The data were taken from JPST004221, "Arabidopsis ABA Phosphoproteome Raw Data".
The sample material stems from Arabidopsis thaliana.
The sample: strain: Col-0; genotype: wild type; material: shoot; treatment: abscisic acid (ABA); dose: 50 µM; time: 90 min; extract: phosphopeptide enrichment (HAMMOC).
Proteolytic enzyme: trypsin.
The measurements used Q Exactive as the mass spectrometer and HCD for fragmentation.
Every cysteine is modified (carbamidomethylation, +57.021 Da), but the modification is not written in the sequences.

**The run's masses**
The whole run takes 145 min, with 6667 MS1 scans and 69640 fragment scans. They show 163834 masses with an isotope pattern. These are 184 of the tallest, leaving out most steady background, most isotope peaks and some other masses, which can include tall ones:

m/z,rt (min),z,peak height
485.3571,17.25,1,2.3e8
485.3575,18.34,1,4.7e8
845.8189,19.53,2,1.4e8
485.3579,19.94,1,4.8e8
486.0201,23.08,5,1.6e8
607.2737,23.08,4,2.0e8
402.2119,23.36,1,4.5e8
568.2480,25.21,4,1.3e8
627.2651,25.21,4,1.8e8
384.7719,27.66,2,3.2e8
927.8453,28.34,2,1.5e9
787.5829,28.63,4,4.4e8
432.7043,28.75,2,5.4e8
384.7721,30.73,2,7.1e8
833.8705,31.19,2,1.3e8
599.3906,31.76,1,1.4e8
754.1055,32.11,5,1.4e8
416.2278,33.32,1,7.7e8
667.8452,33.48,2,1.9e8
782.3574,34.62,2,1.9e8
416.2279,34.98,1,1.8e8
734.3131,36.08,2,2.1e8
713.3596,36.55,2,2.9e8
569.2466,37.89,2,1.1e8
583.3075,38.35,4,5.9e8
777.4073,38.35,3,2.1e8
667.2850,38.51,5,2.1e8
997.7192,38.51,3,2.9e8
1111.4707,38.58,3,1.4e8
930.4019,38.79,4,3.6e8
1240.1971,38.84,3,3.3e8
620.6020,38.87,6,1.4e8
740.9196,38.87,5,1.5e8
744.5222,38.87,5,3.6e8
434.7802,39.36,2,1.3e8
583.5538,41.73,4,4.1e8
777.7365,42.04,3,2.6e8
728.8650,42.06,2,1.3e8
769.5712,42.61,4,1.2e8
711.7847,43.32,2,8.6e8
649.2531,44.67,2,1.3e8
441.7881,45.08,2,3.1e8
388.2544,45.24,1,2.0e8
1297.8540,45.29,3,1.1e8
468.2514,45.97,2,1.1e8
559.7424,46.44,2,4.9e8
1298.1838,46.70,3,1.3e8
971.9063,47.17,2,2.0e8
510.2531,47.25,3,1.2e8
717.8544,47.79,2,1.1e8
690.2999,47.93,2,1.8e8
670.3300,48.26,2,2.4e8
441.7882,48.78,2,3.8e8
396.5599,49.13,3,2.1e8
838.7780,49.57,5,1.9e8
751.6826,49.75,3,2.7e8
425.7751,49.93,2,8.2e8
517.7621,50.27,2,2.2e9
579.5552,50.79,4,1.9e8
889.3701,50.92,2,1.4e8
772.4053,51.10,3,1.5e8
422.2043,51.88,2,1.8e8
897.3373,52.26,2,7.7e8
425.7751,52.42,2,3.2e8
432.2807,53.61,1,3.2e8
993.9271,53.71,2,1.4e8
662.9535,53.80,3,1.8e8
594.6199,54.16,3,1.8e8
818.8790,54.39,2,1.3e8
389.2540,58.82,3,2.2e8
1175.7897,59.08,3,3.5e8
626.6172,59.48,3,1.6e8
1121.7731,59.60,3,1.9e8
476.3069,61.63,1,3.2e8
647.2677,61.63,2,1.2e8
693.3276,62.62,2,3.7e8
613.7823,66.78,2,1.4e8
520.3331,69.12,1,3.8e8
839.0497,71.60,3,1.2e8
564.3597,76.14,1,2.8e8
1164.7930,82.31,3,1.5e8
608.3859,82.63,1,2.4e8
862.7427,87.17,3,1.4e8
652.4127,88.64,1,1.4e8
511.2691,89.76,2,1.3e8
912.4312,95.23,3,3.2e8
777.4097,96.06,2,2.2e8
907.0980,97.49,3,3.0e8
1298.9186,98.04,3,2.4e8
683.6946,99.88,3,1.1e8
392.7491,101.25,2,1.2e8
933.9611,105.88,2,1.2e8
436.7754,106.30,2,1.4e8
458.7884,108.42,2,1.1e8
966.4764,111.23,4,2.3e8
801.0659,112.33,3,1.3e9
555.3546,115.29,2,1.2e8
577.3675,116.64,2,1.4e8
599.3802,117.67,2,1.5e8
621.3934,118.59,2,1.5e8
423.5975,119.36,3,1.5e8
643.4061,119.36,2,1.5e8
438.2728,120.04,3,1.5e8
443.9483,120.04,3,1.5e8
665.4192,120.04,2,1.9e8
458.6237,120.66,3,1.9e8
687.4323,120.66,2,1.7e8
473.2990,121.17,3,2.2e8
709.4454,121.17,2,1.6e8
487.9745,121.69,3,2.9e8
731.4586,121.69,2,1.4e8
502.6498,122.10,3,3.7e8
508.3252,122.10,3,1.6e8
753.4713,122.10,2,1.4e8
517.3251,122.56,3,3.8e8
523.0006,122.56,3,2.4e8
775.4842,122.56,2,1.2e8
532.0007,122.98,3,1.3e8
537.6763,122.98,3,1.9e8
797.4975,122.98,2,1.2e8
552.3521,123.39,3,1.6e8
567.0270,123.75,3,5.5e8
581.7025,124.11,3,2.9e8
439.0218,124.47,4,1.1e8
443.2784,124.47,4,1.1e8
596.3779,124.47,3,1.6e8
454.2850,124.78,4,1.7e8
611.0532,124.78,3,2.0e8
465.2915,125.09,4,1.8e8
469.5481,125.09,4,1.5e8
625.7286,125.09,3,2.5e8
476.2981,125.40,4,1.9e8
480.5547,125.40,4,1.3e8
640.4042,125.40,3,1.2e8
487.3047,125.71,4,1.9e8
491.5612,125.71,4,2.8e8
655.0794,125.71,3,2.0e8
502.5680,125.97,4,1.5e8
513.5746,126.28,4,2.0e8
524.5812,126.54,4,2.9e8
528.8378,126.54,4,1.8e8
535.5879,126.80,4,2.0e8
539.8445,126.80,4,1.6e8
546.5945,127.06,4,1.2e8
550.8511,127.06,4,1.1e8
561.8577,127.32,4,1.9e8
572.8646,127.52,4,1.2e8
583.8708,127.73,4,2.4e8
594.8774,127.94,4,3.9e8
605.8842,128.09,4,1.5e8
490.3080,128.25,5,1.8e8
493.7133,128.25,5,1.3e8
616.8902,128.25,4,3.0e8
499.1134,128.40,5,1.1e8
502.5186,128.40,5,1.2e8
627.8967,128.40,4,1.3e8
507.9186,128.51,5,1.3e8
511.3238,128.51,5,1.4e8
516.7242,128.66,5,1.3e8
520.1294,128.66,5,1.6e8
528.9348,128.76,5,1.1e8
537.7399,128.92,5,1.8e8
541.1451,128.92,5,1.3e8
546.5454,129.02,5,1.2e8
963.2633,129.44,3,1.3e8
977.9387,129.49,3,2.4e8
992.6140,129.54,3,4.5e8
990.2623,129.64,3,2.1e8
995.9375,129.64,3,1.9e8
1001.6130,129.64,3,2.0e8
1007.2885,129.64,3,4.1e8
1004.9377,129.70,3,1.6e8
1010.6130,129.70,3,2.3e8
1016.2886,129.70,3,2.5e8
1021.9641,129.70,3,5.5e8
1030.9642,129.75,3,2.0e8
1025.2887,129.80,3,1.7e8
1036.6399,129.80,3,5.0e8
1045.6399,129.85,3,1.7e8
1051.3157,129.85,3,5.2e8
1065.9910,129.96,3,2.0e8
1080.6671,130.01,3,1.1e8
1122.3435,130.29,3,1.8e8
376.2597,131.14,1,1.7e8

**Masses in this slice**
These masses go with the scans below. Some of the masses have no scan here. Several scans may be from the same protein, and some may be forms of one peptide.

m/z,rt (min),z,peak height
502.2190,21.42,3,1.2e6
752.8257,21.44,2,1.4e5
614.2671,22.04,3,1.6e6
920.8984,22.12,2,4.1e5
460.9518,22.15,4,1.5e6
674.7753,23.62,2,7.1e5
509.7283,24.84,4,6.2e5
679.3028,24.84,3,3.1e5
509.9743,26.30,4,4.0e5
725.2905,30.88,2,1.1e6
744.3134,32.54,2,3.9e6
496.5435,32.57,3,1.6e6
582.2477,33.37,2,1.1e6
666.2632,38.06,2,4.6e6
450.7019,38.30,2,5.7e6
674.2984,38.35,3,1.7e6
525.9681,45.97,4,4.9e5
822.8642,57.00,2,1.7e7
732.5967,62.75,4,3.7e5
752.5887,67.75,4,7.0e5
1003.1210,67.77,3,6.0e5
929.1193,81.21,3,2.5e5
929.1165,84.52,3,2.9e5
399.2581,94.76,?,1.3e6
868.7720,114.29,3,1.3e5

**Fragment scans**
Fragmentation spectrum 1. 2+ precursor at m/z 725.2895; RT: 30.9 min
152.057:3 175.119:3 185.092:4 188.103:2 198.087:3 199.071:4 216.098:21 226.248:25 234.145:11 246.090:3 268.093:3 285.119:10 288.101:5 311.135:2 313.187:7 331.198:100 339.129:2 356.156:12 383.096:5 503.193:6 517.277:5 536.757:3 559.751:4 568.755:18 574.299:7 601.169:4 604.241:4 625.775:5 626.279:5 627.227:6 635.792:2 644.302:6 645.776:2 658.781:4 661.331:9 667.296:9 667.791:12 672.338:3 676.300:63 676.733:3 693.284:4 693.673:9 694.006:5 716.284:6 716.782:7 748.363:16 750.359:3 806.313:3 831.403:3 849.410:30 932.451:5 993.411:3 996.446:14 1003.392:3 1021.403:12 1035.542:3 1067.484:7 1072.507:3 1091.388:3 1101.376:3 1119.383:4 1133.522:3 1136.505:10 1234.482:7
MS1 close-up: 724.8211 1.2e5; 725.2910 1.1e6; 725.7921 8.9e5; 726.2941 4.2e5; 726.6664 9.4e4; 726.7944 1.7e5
Best candidate: TNS(+79.97)AM(+15.99)TSSGWPSK 99%
Protein: Auxin response factor 6 (ARF6, Q9ZTX8)
Matched peaks:
ion	m/z
int(PS)	185.092
a(2)+	188.103
b(2)-H2O+	198.087
b(2)-NH3+	199.071
b(2)+	216.098
y(2)+	234.145
b(3)-H3PO4+	285.119
y(3)-H2O+	313.187
y(3)+	331.198
b(4)-H3PO4+	356.156
b(3)+	383.096
b(5)-H3PO4+	503.193
y(4)+	517.277
y(11)-H3PO4++	568.755
y(5)+	574.299
b(5)+	601.169
b(6)-H3PO4+	604.241
y(12)-H3PO4++	625.775
y(12)-H3PO4++ isotope	626.279
y(6)-NH3+	644.302
y(6)+	661.331
parent-H3PO4++	676.300
parent-H2O++	716.284
parent-NH3++	716.782
y(7)+	748.363
y(8)-H2O+	831.403
y(8)+	849.410
y(9)-CH4SO+	932.451
y(9)+	996.446
b(10)-H3PO4+	1021.403
y(10)+	1067.484
a(10)+	1091.388
b(10)-H2O+	1101.376
b(10)+	1119.383
y(11)-H3PO4+	1136.505
y(11)+	1234.482

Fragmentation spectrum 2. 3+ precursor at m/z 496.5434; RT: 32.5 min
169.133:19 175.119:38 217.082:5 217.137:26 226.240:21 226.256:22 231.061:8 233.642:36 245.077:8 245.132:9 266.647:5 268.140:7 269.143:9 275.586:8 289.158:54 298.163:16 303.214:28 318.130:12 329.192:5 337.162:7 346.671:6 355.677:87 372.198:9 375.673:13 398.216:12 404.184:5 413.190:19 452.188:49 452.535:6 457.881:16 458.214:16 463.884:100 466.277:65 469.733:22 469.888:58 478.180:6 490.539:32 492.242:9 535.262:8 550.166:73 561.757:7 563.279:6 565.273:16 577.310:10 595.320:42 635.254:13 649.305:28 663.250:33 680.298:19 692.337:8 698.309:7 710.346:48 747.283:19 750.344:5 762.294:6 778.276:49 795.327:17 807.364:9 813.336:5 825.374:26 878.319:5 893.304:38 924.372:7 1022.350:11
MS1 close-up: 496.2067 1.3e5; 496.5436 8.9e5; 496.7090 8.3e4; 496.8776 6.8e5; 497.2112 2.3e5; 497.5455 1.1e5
Best candidate: (-17.03)-QRS(+79.97)DLDDEYKR 99%
Protein: At2g44200/F6E13.34 (At2g44200, O64855)
Matched peaks:
ion	m/z
y(1)+	175.119
int(DE-CO)	217.082
int(DD)	231.061
y(3)++	233.642
int(DE)	245.077
b(2)+	268.140
b(4)++	275.586
y(4)-H2O++	289.158
y(4)++	298.163
y(2)+	303.214
b(3)-H3PO4+	337.162
y(5)-H2O++	346.671
y(5)++	355.677
y(6)-H2O++	404.184
y(6)++	413.190
b(4)-H3PO4+	452.188
parent-H3PO4+++	463.884
y(3)+	466.277
y(7)++	469.733
parent-H2O+++	490.539
b(4)+	550.166
y(9)-H3PO4++	561.757
b(5)-H3PO4+	565.273
y(4)-H2O+	577.310
y(4)+	595.320
a(5)+	635.254
b(5)+	663.250
b(6)-H3PO4+	680.298
y(5)-H2O+	692.337
y(5)+	710.346
b(6)+	778.276
b(7)-H3PO4+	795.327
y(6)-H2O+	807.364
y(6)+	825.374
b(7)+	893.304
b(8)-H3PO4+	924.372
b(8)+	1022.350

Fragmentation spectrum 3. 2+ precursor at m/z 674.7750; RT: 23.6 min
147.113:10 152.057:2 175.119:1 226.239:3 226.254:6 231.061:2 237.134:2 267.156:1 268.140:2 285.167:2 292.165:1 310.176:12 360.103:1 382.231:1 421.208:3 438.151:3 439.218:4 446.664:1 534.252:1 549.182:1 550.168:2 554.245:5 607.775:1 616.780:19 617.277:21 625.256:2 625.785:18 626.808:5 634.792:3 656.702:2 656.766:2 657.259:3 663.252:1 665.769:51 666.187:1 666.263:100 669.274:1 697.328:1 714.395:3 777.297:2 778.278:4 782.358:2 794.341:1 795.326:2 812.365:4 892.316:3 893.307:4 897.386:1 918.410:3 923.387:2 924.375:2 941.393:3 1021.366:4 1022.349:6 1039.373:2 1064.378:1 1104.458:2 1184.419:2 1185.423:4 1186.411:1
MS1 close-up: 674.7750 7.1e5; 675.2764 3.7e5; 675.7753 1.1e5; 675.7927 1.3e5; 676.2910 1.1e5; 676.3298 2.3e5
Best candidate: QRS(+79.97)DLDDEYK 99%
Protein: At2g44200/F6E13.34 (At2g44200, O64855)
Matched peaks:
ion	m/z
y(1)+	147.113
int(DD)	231.061
b(2)-H2O+	267.156
b(2)-NH3+	268.140
b(2)+	285.167
y(2)-H2O+	292.165
y(2)+	310.176
int(DDE)	360.103
y(3)-H2O+	421.208
y(3)+	439.218
b(7)-H2O++	446.664
b(4)-H2O+	549.182
b(4)-NH3+	550.168
y(4)+	554.245
parent-H3PO4++	625.785
b(5)-NH3+	663.252
parent-H2O++	665.769
parent-NH3++	666.263
y(5)+	669.274
b(6)-H3PO4+	697.328
b(6)-H2O+	777.297
b(6)-NH3+	778.278
y(6)+	782.358
b(7)-H2O+	892.316
b(7)-NH3+	893.307
y(7)+	897.386
b(8)-H3PO4+	941.393
b(8)-H2O+	1021.366
b(8)-NH3+	1022.349
b(8)+	1039.373
y(8)+	1064.378
b(9)-H3PO4+	1104.458
b(9)-H2O+	1184.419

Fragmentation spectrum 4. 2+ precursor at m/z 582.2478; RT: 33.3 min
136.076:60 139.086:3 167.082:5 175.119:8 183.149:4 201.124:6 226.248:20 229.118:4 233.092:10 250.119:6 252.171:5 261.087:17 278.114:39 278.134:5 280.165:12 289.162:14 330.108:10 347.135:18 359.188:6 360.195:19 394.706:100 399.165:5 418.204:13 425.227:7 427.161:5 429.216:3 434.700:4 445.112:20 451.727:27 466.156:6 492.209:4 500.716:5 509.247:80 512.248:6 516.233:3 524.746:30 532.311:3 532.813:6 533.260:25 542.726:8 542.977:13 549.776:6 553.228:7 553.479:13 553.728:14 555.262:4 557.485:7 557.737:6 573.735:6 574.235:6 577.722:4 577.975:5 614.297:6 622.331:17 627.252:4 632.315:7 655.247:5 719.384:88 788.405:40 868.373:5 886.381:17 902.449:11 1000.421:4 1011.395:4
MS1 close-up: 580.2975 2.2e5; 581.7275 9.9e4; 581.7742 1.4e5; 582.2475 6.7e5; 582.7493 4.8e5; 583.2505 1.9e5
Best candidate: YNS(+79.97)PIGYNR 99%
Protein: HnRNP-like protein (At4g26650, Q9SU99)
Matched peaks:
ion	m/z
Y immonium	136.076
y(1)+	175.119
a(2)+	250.119
b(2)-NH3+	261.087
b(2)+	278.114
y(2)+	289.162
b(3)-H3PO4+	347.135
y(6)++	360.195
y(7)-H3PO4++	394.706
b(3)+	445.112
y(8)-H3PO4++	451.727
y(8)++	500.716
y(4)+	509.247
parent-H3PO4++	533.260
parent-NH3++	573.735
parent-NH3++ isotope	574.235
b(6)-H3PO4+	614.297
y(5)+	622.331
a(5)+	627.252
b(5)+	655.247
y(6)+	719.384
y(7)-H3PO4+	788.405
y(7)-H2O+	868.373
y(7)+	886.381
y(8)-H3PO4+	902.449
y(8)+	1000.421

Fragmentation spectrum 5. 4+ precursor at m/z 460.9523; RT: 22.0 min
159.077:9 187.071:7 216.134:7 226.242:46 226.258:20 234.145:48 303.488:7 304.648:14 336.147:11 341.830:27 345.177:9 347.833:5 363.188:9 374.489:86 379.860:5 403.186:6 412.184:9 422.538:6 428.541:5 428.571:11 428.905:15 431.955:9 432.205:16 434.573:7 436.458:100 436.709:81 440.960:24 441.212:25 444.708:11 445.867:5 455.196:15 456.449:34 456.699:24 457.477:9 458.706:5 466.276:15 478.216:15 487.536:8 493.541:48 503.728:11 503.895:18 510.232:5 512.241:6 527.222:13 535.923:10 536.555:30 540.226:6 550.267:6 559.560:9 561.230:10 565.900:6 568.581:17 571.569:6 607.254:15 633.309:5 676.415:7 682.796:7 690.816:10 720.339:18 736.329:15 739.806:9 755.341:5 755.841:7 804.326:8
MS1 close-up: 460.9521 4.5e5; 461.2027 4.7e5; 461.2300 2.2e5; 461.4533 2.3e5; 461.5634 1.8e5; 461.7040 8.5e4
Best candidate: HYERPRS(+79.97)DLEDESK 98%
Protein: At2g44200/F6E13.34 (At2g44200, O64855)
Matched peaks:
ion	m/z
y(2)-H2O+	216.134
y(2)+	234.145
b(7)+++	336.147
y(3)-H2O+	345.177
y(3)+	363.188
b(8)+++	374.489
b(9)+++	412.184
parent-H3PO4++++	436.458
parent-H3PO4++++ isotope	436.709
b(10)+++	455.196
parent-H2O++++	456.449
parent-NH3++++	456.699
y(4)+	478.216
b(11)+++	493.541
b(8)-H3PO4++	512.241
b(12)+++	536.555
b(8)++	561.230
y(13)+++	568.581
y(5)+	607.254
b(10)-H3PO4++	633.309
b(11)-H3PO4++	690.816
y(6)+	720.339
b(11)++	739.806
b(12)-H3PO4++	755.341
b(12)-H3PO4++ isotope	755.841
b(12)++	804.326

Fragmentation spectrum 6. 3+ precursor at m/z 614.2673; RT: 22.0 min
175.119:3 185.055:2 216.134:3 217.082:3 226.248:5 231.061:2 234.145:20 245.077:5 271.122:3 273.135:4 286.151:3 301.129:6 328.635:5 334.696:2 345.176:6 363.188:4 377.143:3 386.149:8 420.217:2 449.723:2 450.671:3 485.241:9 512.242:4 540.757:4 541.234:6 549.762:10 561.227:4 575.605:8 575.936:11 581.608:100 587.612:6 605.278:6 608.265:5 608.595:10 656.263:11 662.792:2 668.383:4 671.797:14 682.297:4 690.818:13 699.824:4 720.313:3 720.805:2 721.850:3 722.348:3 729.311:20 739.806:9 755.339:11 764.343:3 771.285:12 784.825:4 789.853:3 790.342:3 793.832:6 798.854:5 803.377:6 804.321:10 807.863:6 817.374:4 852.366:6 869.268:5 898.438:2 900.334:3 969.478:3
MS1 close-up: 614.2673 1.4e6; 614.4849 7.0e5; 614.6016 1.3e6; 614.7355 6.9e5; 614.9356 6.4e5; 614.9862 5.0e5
Same neutral mass as scan 5, at another charge and at about the same time. Recurring here: scan 5's b(8)++, b(11)++, b(12)++, y(2)+ and y(3)+.
Best candidate: HYERPRS(+79.97)DLEDESK 99%
Protein: At2g44200/F6E13.34 (At2g44200, O64855)
Matched peaks:
ion	m/z
y(2)-H2O+	216.134
int(ES)	217.082
y(2)+	234.145
int(ED)	245.077
a(2)+	273.135
int(ER)	286.151
b(2)+	301.129
y(3)-H2O+	345.176
y(3)+	363.188
b(6)++	420.217
b(8)-H3PO4++	512.242
b(8)++	561.227
parent-H3PO4+++	581.608
parent-H2O+++	608.265
parent-NH3+++	608.595
b(10)++	682.297
b(11)-H3PO4++	690.818
y(12)-H3PO4++	721.850
y(12)-H3PO4++ isotope	722.348
b(11)++	739.806
b(12)-H3PO4++	755.339
b(13)-H3PO4++	798.854
y(13)-H3PO4++	803.377
b(12)++	804.321
y(13)++	852.366

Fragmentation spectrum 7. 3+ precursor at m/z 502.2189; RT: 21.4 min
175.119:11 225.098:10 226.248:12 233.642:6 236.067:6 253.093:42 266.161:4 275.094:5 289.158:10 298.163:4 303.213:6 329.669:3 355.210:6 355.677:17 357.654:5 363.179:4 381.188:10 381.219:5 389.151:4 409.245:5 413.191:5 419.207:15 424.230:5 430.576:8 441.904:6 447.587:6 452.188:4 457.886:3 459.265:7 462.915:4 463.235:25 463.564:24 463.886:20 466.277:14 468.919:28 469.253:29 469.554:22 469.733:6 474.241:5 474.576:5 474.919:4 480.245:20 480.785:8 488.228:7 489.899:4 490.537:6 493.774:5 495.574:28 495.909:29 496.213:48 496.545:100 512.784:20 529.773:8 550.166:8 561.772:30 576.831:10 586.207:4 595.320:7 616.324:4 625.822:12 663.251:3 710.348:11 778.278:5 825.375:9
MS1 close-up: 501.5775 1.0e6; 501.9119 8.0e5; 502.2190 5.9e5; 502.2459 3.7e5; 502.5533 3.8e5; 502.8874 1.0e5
Against scan 2, this peptide measures about 17.03 Da heavier. Shared peaks include that scan's y(3)++, y(4)+, y(4)++, y(5)+, y(5)++, y(6)+, y(6)++ and y(7)++.
Best candidate: QRS(+79.97)DLDDEYKR 99%
Protein: At2g44200/F6E13.34 (At2g44200, O64855)
Matched peaks:
ion	m/z
y(1)+	175.119
y(3)++	233.642
b(4)-H2O++	275.094
y(4)-H2O++	289.158
y(4)++	298.163
y(2)+	303.213
y(5)++	355.677
b(6)-H2O++	389.151
y(6)++	413.191
y(3)+	466.277
y(7)++	469.733
parent-H2O+++	496.213
parent-NH3+++	496.545
b(4)-NH3+	550.166
y(4)+	595.320
b(5)-NH3+	663.251
y(5)+	710.348
b(6)-NH3+	778.278
y(6)+	825.375

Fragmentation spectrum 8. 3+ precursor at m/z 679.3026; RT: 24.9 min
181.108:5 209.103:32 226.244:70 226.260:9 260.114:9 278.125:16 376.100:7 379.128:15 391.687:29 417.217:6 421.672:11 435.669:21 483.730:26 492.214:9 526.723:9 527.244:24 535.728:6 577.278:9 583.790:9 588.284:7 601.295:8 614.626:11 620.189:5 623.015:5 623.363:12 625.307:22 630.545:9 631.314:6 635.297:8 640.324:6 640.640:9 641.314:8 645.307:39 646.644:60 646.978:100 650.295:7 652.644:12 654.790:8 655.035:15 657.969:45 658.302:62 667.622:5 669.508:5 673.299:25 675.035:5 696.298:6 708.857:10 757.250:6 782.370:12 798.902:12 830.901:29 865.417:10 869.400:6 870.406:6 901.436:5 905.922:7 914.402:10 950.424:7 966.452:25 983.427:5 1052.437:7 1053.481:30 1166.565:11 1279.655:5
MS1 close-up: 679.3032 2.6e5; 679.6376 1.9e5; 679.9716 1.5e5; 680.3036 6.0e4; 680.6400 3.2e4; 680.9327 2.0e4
Best candidate: HAS(+79.97)PM(+15.99)HLISPSHGGNGGGAR 99%
Protein: HnRNP-like protein (At4g26650, Q9SU99)
Matched peaks:
ion	m/z
a(2)+	181.108
b(2)+	209.103
b(3)-H3PO4+	278.125
b(3)+	376.100
b(6)++	379.128
y(9)++	391.687
y(5)+	417.217
b(7)++	435.669
y(11)++	483.730
b(8)++	492.214
b(9)-H2O++	526.723
y(12)++	527.244
b(9)++	535.728
y(13)++	583.790
y(7)+	588.284
b(5)+	620.189
y(14)-H2O++	631.314
y(14)++	640.324
y(8)+	645.307
parent-H3PO4+++	646.644
parent-H3PO4+++ isotope	646.978
parent-CH4SO+++	657.969
parent-CH4SO+++ isotope	658.302
parent-H2O+++	673.299
b(12)++	696.298
y(15)++	708.857
b(6)+	757.250
y(9)+	782.370
y(17)-CH4SO++	798.902
y(17)++	830.901
y(18)-H3PO4++	865.417
y(10)+	869.400
y(10)+ isotope	870.406
y(18)++	914.402
y(11)+	966.452
b(8)+	983.427
b(9)-H2O+	1052.437
y(12)+	1053.481
y(13)+	1166.565
y(14)+	1279.655

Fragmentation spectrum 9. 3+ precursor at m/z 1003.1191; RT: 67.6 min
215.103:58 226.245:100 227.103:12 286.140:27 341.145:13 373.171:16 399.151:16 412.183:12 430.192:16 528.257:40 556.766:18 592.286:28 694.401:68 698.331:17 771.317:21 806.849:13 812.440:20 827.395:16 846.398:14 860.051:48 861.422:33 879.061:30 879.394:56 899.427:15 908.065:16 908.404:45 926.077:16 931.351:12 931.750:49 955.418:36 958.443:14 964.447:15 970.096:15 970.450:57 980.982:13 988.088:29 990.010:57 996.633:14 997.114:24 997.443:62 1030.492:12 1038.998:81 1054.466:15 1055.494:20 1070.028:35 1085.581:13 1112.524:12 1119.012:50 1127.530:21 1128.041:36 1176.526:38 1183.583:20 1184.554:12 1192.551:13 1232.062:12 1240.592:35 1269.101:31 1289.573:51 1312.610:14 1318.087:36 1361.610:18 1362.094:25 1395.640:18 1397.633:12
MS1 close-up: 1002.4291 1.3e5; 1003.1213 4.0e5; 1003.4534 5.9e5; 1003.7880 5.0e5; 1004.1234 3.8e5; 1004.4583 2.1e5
Best candidate: VDASGPEDCPEEGRLPDAGPPS(+79.97)PATHLR 98%
Protein: L-ascorbate peroxidase S, chloroplastic/mitochondrial (APXS, Q42592)
Matched peaks:
ion	m/z
b(2)+	215.103
int(PE)	227.103
b(3)+	286.140
int(PDAG)	341.145
b(4)+	373.171
int(GPED)	399.151
b(5)-H2O+	412.183
b(5)+	430.192
y(9)++	528.257
y(10)++	556.766
y(11)++	592.286
y(6)+	694.401
y(13)++	698.331
b(8)+	771.317
b(15)++	806.849
y(16)-H3PO4++	812.440
y(16)++	861.422
y(25)+++	908.065
y(25)+++ isotope	908.404
b(9)+	931.351
y(26)+++	931.750
y(8)+	958.443
y(27)+++	970.096
parent-H3PO4+++	970.450
y(19)-H3PO4++	990.010
parent-H2O+++	997.114
parent-NH3+++	997.443
y(19)-NH3++	1030.492
y(19)++	1038.998
y(9)+	1055.494
y(20)-H3PO4++	1070.028
y(11)-H3PO4+	1085.581
y(10)+	1112.524
y(20)++	1119.012
y(21)-H3PO4++	1127.530
y(21)-H3PO4++ isotope	1128.041
y(21)++	1176.526
y(23)-H3PO4++	1240.592
y(24)-H3PO4++	1269.101
y(23)++	1289.573
y(25)-H3PO4++	1312.610
y(24)++	1318.087
y(25)++	1361.610
y(13)+	1395.640

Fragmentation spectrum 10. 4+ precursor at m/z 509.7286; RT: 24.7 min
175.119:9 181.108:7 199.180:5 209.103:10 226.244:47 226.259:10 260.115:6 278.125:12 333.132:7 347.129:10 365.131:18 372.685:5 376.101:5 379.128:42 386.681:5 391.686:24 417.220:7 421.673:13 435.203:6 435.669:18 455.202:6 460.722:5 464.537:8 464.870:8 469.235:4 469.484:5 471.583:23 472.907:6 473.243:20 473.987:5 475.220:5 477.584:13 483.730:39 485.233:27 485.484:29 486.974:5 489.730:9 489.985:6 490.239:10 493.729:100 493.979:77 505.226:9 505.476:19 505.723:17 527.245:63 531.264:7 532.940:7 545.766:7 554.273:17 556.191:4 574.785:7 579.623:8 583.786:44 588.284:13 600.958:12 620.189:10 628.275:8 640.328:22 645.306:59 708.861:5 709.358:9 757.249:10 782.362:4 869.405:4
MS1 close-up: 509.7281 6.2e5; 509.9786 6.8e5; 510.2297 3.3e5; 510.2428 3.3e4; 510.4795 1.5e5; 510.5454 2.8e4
The same neutral mass as scan 8, at another charge and at about the same time. The peaks in common include that scan's y(8)+, y(9)+, y(9)++, y(11)++, y(12)++, y(13)++, y(14)++ and y(15)++.
Best candidate: HAS(+79.97)PM(+15.99)HLISPSHGGNGGGAR 99%
Protein: HnRNP-like protein (At4g26650, Q9SU99)
Matched peaks:
ion	m/z
y(1)+	175.119
a(2)+	181.108
b(2)+	209.103
b(3)-H3PO4+	278.125
b(3)+	376.101
b(6)++	379.128
b(7)-H3PO4++	386.681
y(9)++	391.686
y(5)+	417.220
y(10)++	435.203
b(7)++	435.669
b(12)+++	464.537
b(12)+++ isotope	464.870
y(15)+++	472.907
y(11)-NH3++	475.220
y(11)++	483.730
parent-H3PO4++++	485.233
parent-H3PO4++++ isotope	485.484
parent-CH4SO++++	493.729
parent-CH4SO++++ isotope	493.979
parent-H2O++++	505.226
parent-NH3++++	505.476
parent-NH3++++ isotope	505.723
y(12)++	527.245
y(6)+	531.264
y(17)+++	554.273
b(5)-CH4SO+	556.191
y(13)-H2O++	574.785
y(13)++	583.786
y(7)+	588.284
b(5)+	620.189
y(8)-NH3+	628.275
y(14)++	640.328
y(8)+	645.306
y(15)++	708.861
b(6)+	757.249
y(9)+	782.362

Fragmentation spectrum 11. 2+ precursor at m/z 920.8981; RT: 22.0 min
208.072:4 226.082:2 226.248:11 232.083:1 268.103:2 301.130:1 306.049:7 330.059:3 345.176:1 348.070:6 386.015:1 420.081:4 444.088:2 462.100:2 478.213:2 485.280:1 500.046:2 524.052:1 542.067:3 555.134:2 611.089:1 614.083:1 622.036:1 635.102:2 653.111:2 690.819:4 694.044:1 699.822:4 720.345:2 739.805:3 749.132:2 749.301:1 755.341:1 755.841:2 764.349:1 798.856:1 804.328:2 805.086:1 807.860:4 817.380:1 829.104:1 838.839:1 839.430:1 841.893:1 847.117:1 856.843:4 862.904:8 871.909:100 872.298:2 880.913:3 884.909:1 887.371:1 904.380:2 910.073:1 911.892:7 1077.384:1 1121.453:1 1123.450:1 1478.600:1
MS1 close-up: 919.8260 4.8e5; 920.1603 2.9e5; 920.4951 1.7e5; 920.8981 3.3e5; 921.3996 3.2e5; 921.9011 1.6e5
Same neutral mass as scan 5, in a different charge state and at about the same time. Recurring here: scan 5's b(11)++, b(12)++, y(4)+ and y(6)+.
Best candidate: HYERPRS(+79.97)DLEDESK 99%
Protein: At2g44200/F6E13.34 (At2g44200, O64855)
Matched peaks:
ion	m/z
b(2)+	301.130
y(3)-H2O+	345.176
y(4)+	478.213
b(11)-H3PO4++	690.819
y(6)+	720.345
b(11)++	739.805
b(12)-H3PO4++	755.341
b(12)-H3PO4++ isotope	755.841
b(13)-H3PO4++	798.856
b(12)++	804.328
b(13)-H2O++	838.839
b(6)+	839.430
parent-H3PO4++	871.909
y(8)-H3PO4+	904.380
parent-H2O++	911.892
b(8)+	1121.453
b(11)+	1478.600

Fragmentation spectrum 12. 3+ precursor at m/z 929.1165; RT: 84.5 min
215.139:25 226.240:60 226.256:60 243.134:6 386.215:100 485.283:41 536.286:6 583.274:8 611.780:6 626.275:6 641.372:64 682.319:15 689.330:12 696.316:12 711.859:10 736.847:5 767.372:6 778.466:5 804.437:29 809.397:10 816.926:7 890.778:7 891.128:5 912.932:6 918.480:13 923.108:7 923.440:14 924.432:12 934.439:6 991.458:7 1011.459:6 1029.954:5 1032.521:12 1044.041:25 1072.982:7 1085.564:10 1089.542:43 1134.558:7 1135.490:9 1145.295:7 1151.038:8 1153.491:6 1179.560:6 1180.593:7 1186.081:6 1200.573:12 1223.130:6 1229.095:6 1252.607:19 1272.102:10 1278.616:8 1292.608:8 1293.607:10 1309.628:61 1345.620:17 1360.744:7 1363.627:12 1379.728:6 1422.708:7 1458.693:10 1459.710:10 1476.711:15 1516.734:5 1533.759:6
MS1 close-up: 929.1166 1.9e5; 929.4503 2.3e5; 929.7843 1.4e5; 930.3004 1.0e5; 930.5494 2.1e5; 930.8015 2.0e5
Best candidate: ELSSTT(+79.97)PNRSPLIGYGNNYGVVPNR 95%
Protein: HnRNP-like protein (At4g26650, Q9SU99)
Matched peaks:
ion	m/z
a(2)+	215.139
b(2)+	243.134
y(3)+	386.215
y(4)+	485.283
y(6)+	641.372
b(12)++	682.319
y(13)++	711.859
b(14)++	767.372
y(7)+	804.437
y(15)++	816.926
y(8)+	918.480
parent-H2O+++	923.108
parent-NH3+++	923.440
b(17)++	934.439
b(18)++	991.458
y(9)+	1032.521
y(19)++	1044.041
b(19)++	1072.982
y(20)-H3PO4++	1085.564
y(10)+	1089.542
y(20)++	1134.558
b(10)-H2O+	1135.490
b(21)++	1151.038
b(10)+	1153.491
b(22)++	1200.573
y(23)-H3PO4++	1223.130
y(11)+	1252.607
y(23)++	1272.102
y(12)-NH3+	1292.608
y(12)-NH3+ isotope	1293.607
y(12)+	1309.628
b(12)-H2O+	1345.620
b(12)+	1363.627
y(13)+	1422.708
b(13)-H2O+	1458.693
b(13)+	1476.711

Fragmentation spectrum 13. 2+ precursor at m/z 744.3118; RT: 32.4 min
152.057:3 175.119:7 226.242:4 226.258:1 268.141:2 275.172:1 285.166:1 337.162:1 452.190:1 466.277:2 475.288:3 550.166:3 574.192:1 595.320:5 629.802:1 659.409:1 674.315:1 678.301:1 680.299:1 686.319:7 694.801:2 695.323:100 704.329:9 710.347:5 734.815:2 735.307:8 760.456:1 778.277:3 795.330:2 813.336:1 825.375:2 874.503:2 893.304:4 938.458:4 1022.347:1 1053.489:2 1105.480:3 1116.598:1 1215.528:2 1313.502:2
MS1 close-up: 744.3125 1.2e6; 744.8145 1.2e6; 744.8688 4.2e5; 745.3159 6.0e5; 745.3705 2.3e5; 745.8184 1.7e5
Same neutral mass as scan 2, in a different charge state and at about the same time. The peaks in common include scan 2's b(6)+, b(7)+, b(8)+, y(1)+, y(3)+, y(4)+, y(5)+ and y(6)+.
Best candidate: (-17.03)-QRS(+79.97)DLDDEYKR 99%
Protein: At2g44200/F6E13.34 (At2g44200, O64855)
Matched peaks:
ion	m/z
y(1)+	175.119
b(2)+	268.141
b(3)-H3PO4+	337.162
b(4)-H3PO4+	452.190
y(3)+	466.277
b(4)+	550.166
y(4)+	595.320
b(6)-H3PO4+	680.299
parent-H3PO4++	695.323
y(5)+	710.347
parent-H2O++	735.307
b(6)+	778.277
b(7)-H3PO4+	795.330
y(6)+	825.375
b(7)+	893.304
y(7)+	938.458
b(8)+	1022.347
y(8)+	1053.489
b(10)-H3PO4+	1215.528
b(10)+	1313.502
Likely also present: EDQNQNTAISIQK [z=2] - y(2)+ 275.172, y(4)+ 475.288, y(6)+ 659.409, y(7)+ 760.456, y(8)+ 874.503, y(10)+ 1116.598

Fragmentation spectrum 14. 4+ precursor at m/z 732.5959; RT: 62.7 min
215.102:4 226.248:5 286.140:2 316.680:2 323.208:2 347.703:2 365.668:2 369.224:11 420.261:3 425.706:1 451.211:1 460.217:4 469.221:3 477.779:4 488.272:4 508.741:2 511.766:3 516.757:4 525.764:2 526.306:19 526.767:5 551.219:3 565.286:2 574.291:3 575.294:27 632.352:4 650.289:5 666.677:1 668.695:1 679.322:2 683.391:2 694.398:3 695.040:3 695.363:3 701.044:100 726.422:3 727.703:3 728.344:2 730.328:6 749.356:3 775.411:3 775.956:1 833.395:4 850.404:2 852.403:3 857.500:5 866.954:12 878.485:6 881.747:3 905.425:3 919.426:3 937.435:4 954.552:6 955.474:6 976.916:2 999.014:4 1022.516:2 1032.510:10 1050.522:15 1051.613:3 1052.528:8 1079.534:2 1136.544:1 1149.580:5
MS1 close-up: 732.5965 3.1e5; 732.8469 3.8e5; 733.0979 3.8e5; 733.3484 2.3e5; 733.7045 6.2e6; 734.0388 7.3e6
Compared with scan 9, the neutral mass is about 79.98 Da lighter. Recurring here: that scan's b(2)+, b(3)+ and y(6)+. Moved by the same mass, divided by the ion's charge: that scan's y(9)++ to 488.272, y(19)++ to 999.014, y(21)++ to 1136.544.
Best candidate: VDASGPEDCPEEGRLPDAGPPSPATHLR 90%
Protein: L-ascorbate peroxidase S, chloroplastic/mitochondrial (APXS, Q42592)
Matched peaks:
ion	m/z
b(2)+	215.102
b(3)+	286.140
y(6)++	347.703
y(9)++	488.272
y(4)+	526.306
y(6)+	694.398
parent-NH3++++	728.344
y(23)+++	833.395
y(24)+++	852.403
y(8)+	878.485
b(19)++	976.916
y(19)++	999.014
y(21)++	1136.544

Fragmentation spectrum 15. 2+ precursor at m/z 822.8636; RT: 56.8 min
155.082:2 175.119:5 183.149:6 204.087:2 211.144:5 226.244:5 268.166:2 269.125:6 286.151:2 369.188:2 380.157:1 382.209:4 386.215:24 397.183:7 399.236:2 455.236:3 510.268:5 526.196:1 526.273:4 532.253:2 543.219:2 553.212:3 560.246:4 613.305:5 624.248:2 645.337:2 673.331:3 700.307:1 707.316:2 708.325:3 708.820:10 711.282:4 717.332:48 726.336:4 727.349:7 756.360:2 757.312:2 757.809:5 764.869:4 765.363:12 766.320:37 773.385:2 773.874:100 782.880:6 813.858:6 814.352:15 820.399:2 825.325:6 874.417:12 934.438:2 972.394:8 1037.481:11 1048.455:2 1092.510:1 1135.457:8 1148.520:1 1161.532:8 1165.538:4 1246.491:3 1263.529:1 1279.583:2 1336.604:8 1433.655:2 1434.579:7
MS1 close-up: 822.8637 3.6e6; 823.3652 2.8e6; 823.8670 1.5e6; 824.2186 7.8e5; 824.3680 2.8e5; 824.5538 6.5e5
Best candidate: IPGNQYFNSAS(+79.97)PNR 99%
Protein: HnRNP-like protein (At4g26650, Q9SU99)
Matched peaks:
ion	m/z
int(PG)	155.082
y(1)+	175.119
a(2)+	183.149
b(2)+	211.144
b(3)+	268.166
int(PGN)	269.125
y(3)-NH3+	369.188
b(4)+	382.209
y(3)+	386.215
int(PGNQ)	397.183
y(4)-H3PO4+	455.236
b(5)+	510.268
y(5)-H3PO4+	526.273
y(4)+	553.212
int(PGNQY)	560.246
y(6)-H3PO4+	613.305
y(5)+	624.248
a(6)+	645.337
b(6)+	673.331
int(PGNQYF)	707.316
y(6)+	711.282
y(13)-H3PO4++	717.332
y(7)-H3PO4+	727.349
y(13)-H2O++	757.312
y(13)-NH3++	757.809
y(13)++	766.320
parent-H3PO4++	773.874
parent-H2O++	813.858
parent-NH3++	814.352
b(7)+	820.399
y(7)+	825.325
y(8)-H3PO4+	874.417
b(8)+	934.438
y(8)+	972.394
y(9)-H3PO4+	1037.481
b(10)+	1092.510
y(9)+	1135.457
b(11)-H3PO4+	1161.532
y(10)-H3PO4+	1165.538
y(10)-NH3+	1246.491
y(11)-H3PO4+	1279.583
y(12)-H3PO4+	1336.604
y(13)-H3PO4+	1433.655
y(12)+	1434.579

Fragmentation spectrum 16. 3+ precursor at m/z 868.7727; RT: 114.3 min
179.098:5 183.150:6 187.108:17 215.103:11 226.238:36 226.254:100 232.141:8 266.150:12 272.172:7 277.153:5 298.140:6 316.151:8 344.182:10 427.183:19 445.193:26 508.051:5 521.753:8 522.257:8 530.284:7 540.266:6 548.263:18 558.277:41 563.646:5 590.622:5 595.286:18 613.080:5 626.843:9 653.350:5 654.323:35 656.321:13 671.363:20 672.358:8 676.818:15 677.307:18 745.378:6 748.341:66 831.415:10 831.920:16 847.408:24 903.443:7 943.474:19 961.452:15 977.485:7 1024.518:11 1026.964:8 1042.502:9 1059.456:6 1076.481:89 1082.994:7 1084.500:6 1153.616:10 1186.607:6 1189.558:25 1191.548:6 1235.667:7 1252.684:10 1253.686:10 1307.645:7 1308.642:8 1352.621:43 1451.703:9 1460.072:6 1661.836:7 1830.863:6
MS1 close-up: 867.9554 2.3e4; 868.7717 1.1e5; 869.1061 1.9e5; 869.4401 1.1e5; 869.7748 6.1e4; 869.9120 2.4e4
Best candidate: DVTELIGNTPLVYLN(+0.98)NVAEGCVGR 98%
Protein: Cysteine synthase 1 (OASA1, P47998)
Matched peaks:
ion	m/z
a(2)+	187.108
b(2)+	215.103
y(2)+	232.141
int(YL)	277.153
b(3)-H2O+	298.140
b(3)+	316.151
int(TEL)	344.182
b(4)-H2O+	427.183
b(4)+	445.193
a(5)+	530.284
b(5)-H2O+	540.266
y(5)+	548.263
b(5)+	558.277
y(11)++	595.286
b(6)-H2O+	653.350
b(6)+	671.363
y(12)++	676.818
y(6)+	677.307
y(7)+	748.341
y(15)++	831.415
y(15)++ isotope	831.920
y(8)+	847.408
b(9)+	943.474
y(9)+	961.452
y(10)-NH3+	1059.456
y(10)+	1076.481
b(11)+	1153.616
y(22)-H2O++	1186.607
y(11)+	1189.558
b(12)-NH3+	1235.667
b(12)+	1252.684
b(12)+ isotope	1253.686
y(12)+	1352.621
y(13)+	1451.703
y(15)+	1661.836

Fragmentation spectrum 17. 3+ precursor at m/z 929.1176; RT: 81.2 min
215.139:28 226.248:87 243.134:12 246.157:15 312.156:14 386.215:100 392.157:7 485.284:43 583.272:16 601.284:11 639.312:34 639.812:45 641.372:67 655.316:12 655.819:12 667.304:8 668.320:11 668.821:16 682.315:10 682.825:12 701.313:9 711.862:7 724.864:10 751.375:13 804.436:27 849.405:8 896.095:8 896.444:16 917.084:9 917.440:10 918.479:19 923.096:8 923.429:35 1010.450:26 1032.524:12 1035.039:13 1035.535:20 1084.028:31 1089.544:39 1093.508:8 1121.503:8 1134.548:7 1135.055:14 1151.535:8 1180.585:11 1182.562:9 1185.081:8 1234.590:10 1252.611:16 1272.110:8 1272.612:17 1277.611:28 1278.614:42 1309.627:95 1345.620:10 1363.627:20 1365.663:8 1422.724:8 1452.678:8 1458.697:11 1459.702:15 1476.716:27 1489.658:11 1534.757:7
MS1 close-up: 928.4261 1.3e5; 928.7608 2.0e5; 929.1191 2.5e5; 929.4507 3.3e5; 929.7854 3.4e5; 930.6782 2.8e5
The same precursor as scan 12, but 3 min earlier. A modification may sit on another residue here, which would move the fragments between the two sites. The peaks in common include that scan's y(9)+, y(10)+, y(11)+, y(12)+, y(13)+, y(13)++, y(20)++ and y(23)++.
Best candidate: ELSSTTPNRS(+79.97)PLIGYGNNYGVVPNR 99%
Protein: HnRNP-like protein (At4g26650, Q9SU99)
Matched peaks:
ion	m/z
a(2)+	215.139
b(2)+	243.134
b(3)-H2O+	312.156
y(3)+	386.215
int(NNY)	392.157
y(4)+	485.284
b(6)-H2O+	601.284
y(6)+	641.372
y(12)++	655.316
y(12)++ isotope	655.819
b(12)++	682.315
y(13)++	711.862
y(7)+	804.436
y(8)+	918.479
y(9)+	1032.524
y(19)-H3PO4++	1035.039
y(19)-H3PO4++ isotope	1035.535
y(19)++	1084.028
y(10)+	1089.544
y(20)++	1134.548
y(20)++ isotope	1135.055
y(21)++	1185.081
y(11)+	1252.611
y(23)++	1272.110
y(23)++ isotope	1272.612
y(12)+	1309.627
b(12)-H2O+	1345.620
b(12)+	1363.627
y(13)+	1422.724
b(13)-H2O+	1458.697
b(13)-H2O+ isotope	1459.702
b(13)+	1476.716

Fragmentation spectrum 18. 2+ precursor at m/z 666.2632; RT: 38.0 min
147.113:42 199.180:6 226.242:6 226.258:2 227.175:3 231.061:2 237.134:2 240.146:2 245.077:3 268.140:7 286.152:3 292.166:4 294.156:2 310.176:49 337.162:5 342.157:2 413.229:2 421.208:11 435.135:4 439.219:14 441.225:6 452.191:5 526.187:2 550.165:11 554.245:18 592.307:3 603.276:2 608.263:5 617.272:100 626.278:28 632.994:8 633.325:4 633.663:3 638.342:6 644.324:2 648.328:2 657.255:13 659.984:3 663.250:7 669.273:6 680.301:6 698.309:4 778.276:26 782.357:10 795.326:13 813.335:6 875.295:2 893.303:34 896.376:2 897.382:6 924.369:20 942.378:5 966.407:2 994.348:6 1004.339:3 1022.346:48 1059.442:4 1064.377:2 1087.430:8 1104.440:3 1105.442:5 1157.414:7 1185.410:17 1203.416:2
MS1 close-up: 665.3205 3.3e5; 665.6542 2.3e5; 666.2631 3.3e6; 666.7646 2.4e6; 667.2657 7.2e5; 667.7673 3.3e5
Compared with scan 3, the neutral mass is about 17.02 Da lighter. Recurring here: scan 3's y(1)+, y(2)+, y(3)+, y(4)+, y(5)+, y(6)+, y(7)+ and y(8)+. Shifted by that mass: that scan's b(2)+ to 268.140, b(8)+ to 1022.346.
Best candidate: (-17.03)-QRS(+79.97)DLDDEYK 99%
Protein: At2g44200/F6E13.34 (At2g44200, O64855)
Matched peaks:
ion	m/z
y(1)+	147.113
int(DD)	231.061
a(2)+	240.146
int(DE)	245.077
b(2)+	268.140
y(2)-H2O+	292.166
y(2)+	310.176
b(3)-H3PO4+	337.162
y(3)-H2O+	421.208
b(3)+	435.135
y(3)+	439.219
b(4)-H3PO4+	452.191
b(4)+	550.165
y(4)+	554.245
parent-H3PO4++	617.272
parent-H2O++	657.255
b(5)+	663.250
y(5)+	669.273
b(6)-H3PO4+	680.301
b(6)+	778.276
y(6)+	782.357
b(7)-H3PO4+	795.326
b(7)-H2O+	875.295
b(7)+	893.303
y(7)+	897.382
b(8)-H3PO4+	924.369
y(8)-H3PO4+	966.407
a(8)+	994.348
b(8)-H2O+	1004.339
b(8)+	1022.346
y(8)+	1064.377
b(9)-H3PO4+	1087.430
a(9)+	1157.414
b(9)+	1185.410

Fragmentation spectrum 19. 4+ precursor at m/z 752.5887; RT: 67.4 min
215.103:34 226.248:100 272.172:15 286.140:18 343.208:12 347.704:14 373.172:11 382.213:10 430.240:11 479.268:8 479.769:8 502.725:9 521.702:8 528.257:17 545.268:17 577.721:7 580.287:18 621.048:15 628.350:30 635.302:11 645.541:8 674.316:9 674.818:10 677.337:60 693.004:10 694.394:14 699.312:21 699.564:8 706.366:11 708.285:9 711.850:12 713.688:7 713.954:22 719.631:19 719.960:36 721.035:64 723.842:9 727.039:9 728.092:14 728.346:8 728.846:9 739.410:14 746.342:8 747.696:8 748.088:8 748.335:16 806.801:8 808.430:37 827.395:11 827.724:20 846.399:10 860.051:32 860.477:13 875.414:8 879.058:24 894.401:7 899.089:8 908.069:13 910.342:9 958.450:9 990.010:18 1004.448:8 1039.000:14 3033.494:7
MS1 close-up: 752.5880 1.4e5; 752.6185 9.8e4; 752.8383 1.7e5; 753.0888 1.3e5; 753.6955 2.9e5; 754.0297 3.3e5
The same neutral mass as scan 9, at another charge and at about the same time. The peaks in common include scan 9's b(2)+, b(3)+, b(4)+, y(6)+, y(8)+, y(9)++, y(19)++ and y(25)+++.
Best candidate: VDASGPEDCPEEGRLPDAGPPS(+79.97)PATHLR 90%
Protein: L-ascorbate peroxidase S, chloroplastic/mitochondrial (APXS, Q42592)
Matched peaks:
ion	m/z
b(2)+	215.103
b(3)+	286.140
y(6)++	347.704
b(4)+	373.172
y(7)-H3PO4++	382.213
y(9)-H3PO4++	479.268
y(9)-H3PO4++ isotope	479.769
y(9)++	528.257
y(19)+++	693.004
y(6)+	694.394
parent-H3PO4++++	728.092
parent-H3PO4++++ isotope	728.346
y(20)+++	746.342
parent-H2O++++	748.088
parent-NH3++++	748.335
y(23)+++	860.051
y(8)-H3PO4+	860.477
y(24)+++	879.058
y(25)+++	908.069
y(8)+	958.450
y(19)-H3PO4++	990.010
y(19)++	1039.000

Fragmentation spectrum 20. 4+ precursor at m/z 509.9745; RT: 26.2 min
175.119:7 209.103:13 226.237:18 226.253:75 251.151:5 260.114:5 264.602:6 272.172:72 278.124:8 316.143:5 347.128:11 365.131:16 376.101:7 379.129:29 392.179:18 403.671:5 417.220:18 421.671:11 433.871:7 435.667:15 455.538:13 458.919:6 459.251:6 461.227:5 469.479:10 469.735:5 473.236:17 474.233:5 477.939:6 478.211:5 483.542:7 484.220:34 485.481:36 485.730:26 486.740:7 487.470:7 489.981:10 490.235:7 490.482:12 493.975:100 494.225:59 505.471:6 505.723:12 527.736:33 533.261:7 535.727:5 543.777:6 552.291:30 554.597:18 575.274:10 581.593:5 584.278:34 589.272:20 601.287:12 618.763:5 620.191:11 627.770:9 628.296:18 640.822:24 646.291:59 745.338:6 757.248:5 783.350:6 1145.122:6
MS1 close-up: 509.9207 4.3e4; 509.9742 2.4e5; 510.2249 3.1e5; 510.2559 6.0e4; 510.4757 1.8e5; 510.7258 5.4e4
Relative to scan 8, this peptide measures about 0.98 Da heavier. Recurring here: scan 8's b(2)+, b(3)+, b(5)+, b(6)+, b(6)++, b(7)++, b(9)++ and y(5)+. Moved by the same mass, divided by the ion's charge: scan 8's y(7)+ to 589.272, y(8)+ to 646.291, y(9)+ to 783.350, y(9)++ to 392.179, y(11)++ to 484.220.
Best candidate: HAS(+79.97)PM(+15.99)HLISPSHGGN(+0.98)GGGAR 60%; or another sequence or form 40%
Protein: HnRNP-like protein (At4g26650, Q9SU99), if the peptide is right
Matched peaks:
ion	m/z
y(1)+	175.119
b(2)+	209.103
int(HL)	251.151
b(3)-H3PO4+	278.124
b(3)+	376.101
b(6)++	379.129
y(9)++	392.179
y(5)+	417.220
b(7)++	435.667
y(15)+++	473.236
b(13)+++	483.542
y(11)++	484.220
parent-H3PO4++++	485.481
parent-H3PO4++++ isotope	485.730
b(9)-H3PO4++	486.740
parent-CH4SO++++	493.975
parent-CH4SO++++ isotope	494.225
parent-H2O++++	505.471
parent-H2O++++ isotope	505.723
y(12)++	527.736
b(9)++	535.727
y(17)+++	554.597
y(13)-H2O++	575.274
y(13)++	584.278
y(7)+	589.272
b(11)-H2O++	618.763
b(5)+	620.191
b(11)++	627.770
y(14)++	640.822
y(8)+	646.291
b(6)+	757.248
y(9)+	783.350

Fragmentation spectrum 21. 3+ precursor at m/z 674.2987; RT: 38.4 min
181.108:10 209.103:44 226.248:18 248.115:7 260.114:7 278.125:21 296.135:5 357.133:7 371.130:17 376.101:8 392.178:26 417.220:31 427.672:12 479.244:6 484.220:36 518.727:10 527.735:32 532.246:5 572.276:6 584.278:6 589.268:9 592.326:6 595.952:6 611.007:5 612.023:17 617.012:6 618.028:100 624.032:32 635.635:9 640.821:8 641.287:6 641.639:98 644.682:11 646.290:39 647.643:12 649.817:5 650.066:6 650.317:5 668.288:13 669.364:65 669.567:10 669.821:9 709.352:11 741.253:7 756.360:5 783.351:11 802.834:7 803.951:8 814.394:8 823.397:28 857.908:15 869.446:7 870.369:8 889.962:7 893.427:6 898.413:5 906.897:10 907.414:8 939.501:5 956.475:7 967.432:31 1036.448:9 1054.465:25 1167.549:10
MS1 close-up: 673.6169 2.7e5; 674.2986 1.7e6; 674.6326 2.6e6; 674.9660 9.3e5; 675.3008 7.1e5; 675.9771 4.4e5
Compared with scan 10, the neutral mass is about 15.01 Da lighter. Shared peaks include scan 10's b(2)+, b(3)+ and y(5)+.
Best candidate: HAS(+79.97)PMHLISPSHGGN(+0.98)GGGAR 70%; or another sequence or form 30%
Protein: HnRNP-like protein (At4g26650, Q9SU99), if the peptide is right
Matched peaks:
ion	m/z
a(2)+	181.108
b(2)+	209.103
b(3)-H3PO4+	278.125
b(6)++	371.130
b(3)+	376.101
y(9)++	392.178
y(5)+	417.220
b(7)++	427.672
int(PMHL)	479.244
b(8)++	484.220
b(9)-H2O++	518.727
b(9)++	527.735
y(6)+	532.246
y(13)++	584.278
y(7)+	589.268
int(PMHLI)	592.326
y(14)++	640.821
parent-H3PO4+++	641.639
y(8)+	646.290
parent-H2O+++	668.288
y(15)++	709.352
b(6)+	741.253
b(7)-H3PO4+	756.360
y(9)+	783.351
b(15)++	802.834
y(17)-H2O++	814.394
y(17)++	823.397
y(18)-H3PO4++	857.908
b(8)-H3PO4+	869.446
y(19)-H3PO4++	893.427
y(18)++	906.897
b(9)-H3PO4+	956.475
b(9)-H2O+	1036.448
y(13)+	1167.549

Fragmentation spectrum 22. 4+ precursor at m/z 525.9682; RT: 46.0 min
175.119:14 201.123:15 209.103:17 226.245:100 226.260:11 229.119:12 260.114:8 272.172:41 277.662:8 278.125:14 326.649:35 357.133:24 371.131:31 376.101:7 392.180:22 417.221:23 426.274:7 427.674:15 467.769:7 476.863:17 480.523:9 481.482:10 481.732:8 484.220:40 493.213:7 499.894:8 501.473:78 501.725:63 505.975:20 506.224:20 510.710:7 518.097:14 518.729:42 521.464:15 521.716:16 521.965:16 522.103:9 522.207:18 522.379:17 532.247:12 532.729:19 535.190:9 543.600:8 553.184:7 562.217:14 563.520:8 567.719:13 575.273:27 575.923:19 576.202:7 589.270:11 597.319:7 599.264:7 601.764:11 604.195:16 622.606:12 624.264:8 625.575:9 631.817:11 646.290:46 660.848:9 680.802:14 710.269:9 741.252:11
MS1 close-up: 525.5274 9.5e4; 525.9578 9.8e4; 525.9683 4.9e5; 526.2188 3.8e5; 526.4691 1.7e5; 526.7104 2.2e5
Best candidate: HAS(+79.97)PMHLIS(+79.97)PSHGGN(+0.98)GGGAR 40%; or another sequence or form 60%
Protein: HnRNP-like protein (At4g26650, Q9SU99), if the peptide is right
Matched peaks:
ion	m/z
y(1)+	175.119
b(2)+	209.103
b(3)-H3PO4+	278.125
b(6)++	371.131
b(3)+	376.101
y(9)++	392.180
y(5)+	417.221
b(7)++	427.674
b(8)++	484.220
y(15)+++	499.894
parent-H3PO4++++	501.473
parent-H3PO4++++ isotope	501.725
b(5)-H3PO4+	506.224
b(9)-H3PO4++	518.729
parent-H2O++++	521.464
parent-NH3++++	521.716
parent-NH3++++ isotope	521.965
y(6)+	532.247
b(15)+++	562.217
b(9)++	567.719
y(13)-H3PO4++	575.273
y(17)+++	575.923
a(5)+	576.202
y(7)+	589.270
b(5)+	604.195
y(13)++	624.264
y(14)-H3PO4++	631.817
y(8)+	646.290
y(14)++	680.802
b(6)+	741.252

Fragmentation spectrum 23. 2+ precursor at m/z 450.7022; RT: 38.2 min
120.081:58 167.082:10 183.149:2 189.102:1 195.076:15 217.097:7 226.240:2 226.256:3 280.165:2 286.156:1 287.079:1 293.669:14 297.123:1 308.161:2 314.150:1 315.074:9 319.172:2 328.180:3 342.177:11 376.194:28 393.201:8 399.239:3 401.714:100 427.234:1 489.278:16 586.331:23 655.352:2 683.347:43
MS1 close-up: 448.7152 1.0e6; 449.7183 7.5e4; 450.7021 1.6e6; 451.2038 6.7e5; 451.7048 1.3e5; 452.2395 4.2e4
Best candidate: FS(+79.97)PIGSGR 99%
Protein: HnRNP-like protein (At4g26650, Q9SU99)
Matched peaks:
ion	m/z
F immonium	120.081
b(2)-H3PO4+	217.097
a(2)+	287.079
y(6)++	293.669
b(3)-H3PO4+	314.150
b(2)+	315.074
y(3)+	319.172
y(7)-H3PO4++	328.180
y(4)+	376.194
parent-H3PO4++	401.714
b(4)-H3PO4+	427.234
y(5)+	489.278
y(6)+	586.331
y(7)-H3PO4+	655.352

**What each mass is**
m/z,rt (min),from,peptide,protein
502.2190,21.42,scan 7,QRS(+79.97)DLDDEYKR,At2g44200/F6E13.34 (O64855)
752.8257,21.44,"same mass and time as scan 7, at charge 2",QRS(+79.97)DLDDEYKR,At2g44200/F6E13.34 (O64855)
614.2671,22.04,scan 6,HYERPRS(+79.97)DLEDESK,At2g44200/F6E13.34 (O64855)
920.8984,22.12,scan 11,HYERPRS(+79.97)DLEDESK,At2g44200/F6E13.34 (O64855)
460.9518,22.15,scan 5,HYERPRS(+79.97)DLEDESK,At2g44200/F6E13.34 (O64855)
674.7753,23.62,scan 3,QRS(+79.97)DLDDEYK,At2g44200/F6E13.34 (O64855)
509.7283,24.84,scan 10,HAS(+79.97)PM(+15.99)HLISPSHGGNGGGAR,HnRNP-like protein (Q9SU99)
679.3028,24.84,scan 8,HAS(+79.97)PM(+15.99)HLISPSHGGNGGGAR,HnRNP-like protein (Q9SU99)
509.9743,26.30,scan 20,HAS(+79.97)PM(+15.99)HLISPSHGGN(+0.98)GGGAR (uncertain),"HnRNP-like protein (Q9SU99), if the peptide is right"
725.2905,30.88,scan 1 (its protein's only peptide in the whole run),TNS(+79.97)AM(+15.99)TSSGWPSK,ARF6 (rests on one peptide)
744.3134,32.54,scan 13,(-17.03)-QRS(+79.97)DLDDEYKR,At2g44200/F6E13.34 (O64855)
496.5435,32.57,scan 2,(-17.03)-QRS(+79.97)DLDDEYKR,At2g44200/F6E13.34 (O64855)
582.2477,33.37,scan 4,YNS(+79.97)PIGYNR,HnRNP-like protein (Q9SU99)
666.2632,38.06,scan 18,(-17.03)-QRS(+79.97)DLDDEYK,At2g44200/F6E13.34 (O64855)
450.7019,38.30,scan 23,FS(+79.97)PIGSGR,HnRNP-like protein (Q9SU99)
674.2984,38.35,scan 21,HAS(+79.97)PMHLISPSHGGN(+0.98)GGGAR (uncertain),"HnRNP-like protein (Q9SU99), if the peptide is right"
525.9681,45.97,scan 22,HAS(+79.97)PMHLIS(+79.97)PSHGGN(+0.98)GGGAR (only a guess),"HnRNP-like protein (Q9SU99), if the peptide is right"
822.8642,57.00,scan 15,IPGNQYFNSAS(+79.97)PNR,HnRNP-like protein (Q9SU99)
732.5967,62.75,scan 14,VDASGPEDCPEEGRLPDAGPPSPATHLR,APXS
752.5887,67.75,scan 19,VDASGPEDCPEEGRLPDAGPPS(+79.97)PATHLR,APXS
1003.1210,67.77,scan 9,VDASGPEDCPEEGRLPDAGPPS(+79.97)PATHLR,APXS
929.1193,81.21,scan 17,ELSSTTPNRS(+79.97)PLIGYGNNYGVVPNR,HnRNP-like protein (Q9SU99)
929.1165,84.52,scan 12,ELSSTT(+79.97)PNRSPLIGYGNNYGVVPNR,HnRNP-like protein (Q9SU99)
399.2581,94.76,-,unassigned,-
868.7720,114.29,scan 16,DVTELIGNTPLVYLN(+0.98)NVAEGCVGR,OASA1

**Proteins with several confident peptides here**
- Scans 2, 3, 5, 6, 7, 11, 13 and 18: 3 peptides of At2g44200/F6E13.34 (At2g44200, O64855). These scans cover residues 228-241 and 316-326 of its 493 residues.
- Scans 4, 8, 10, 12, 15, 17 and 23: 5 peptides of HnRNP-like protein (At4g26650, Q9SU99). These scans cover residues 94-113, 194-218, 243-250 and 280-302 of its 524 residues. Scans 20, 21 and 22 may belong here too.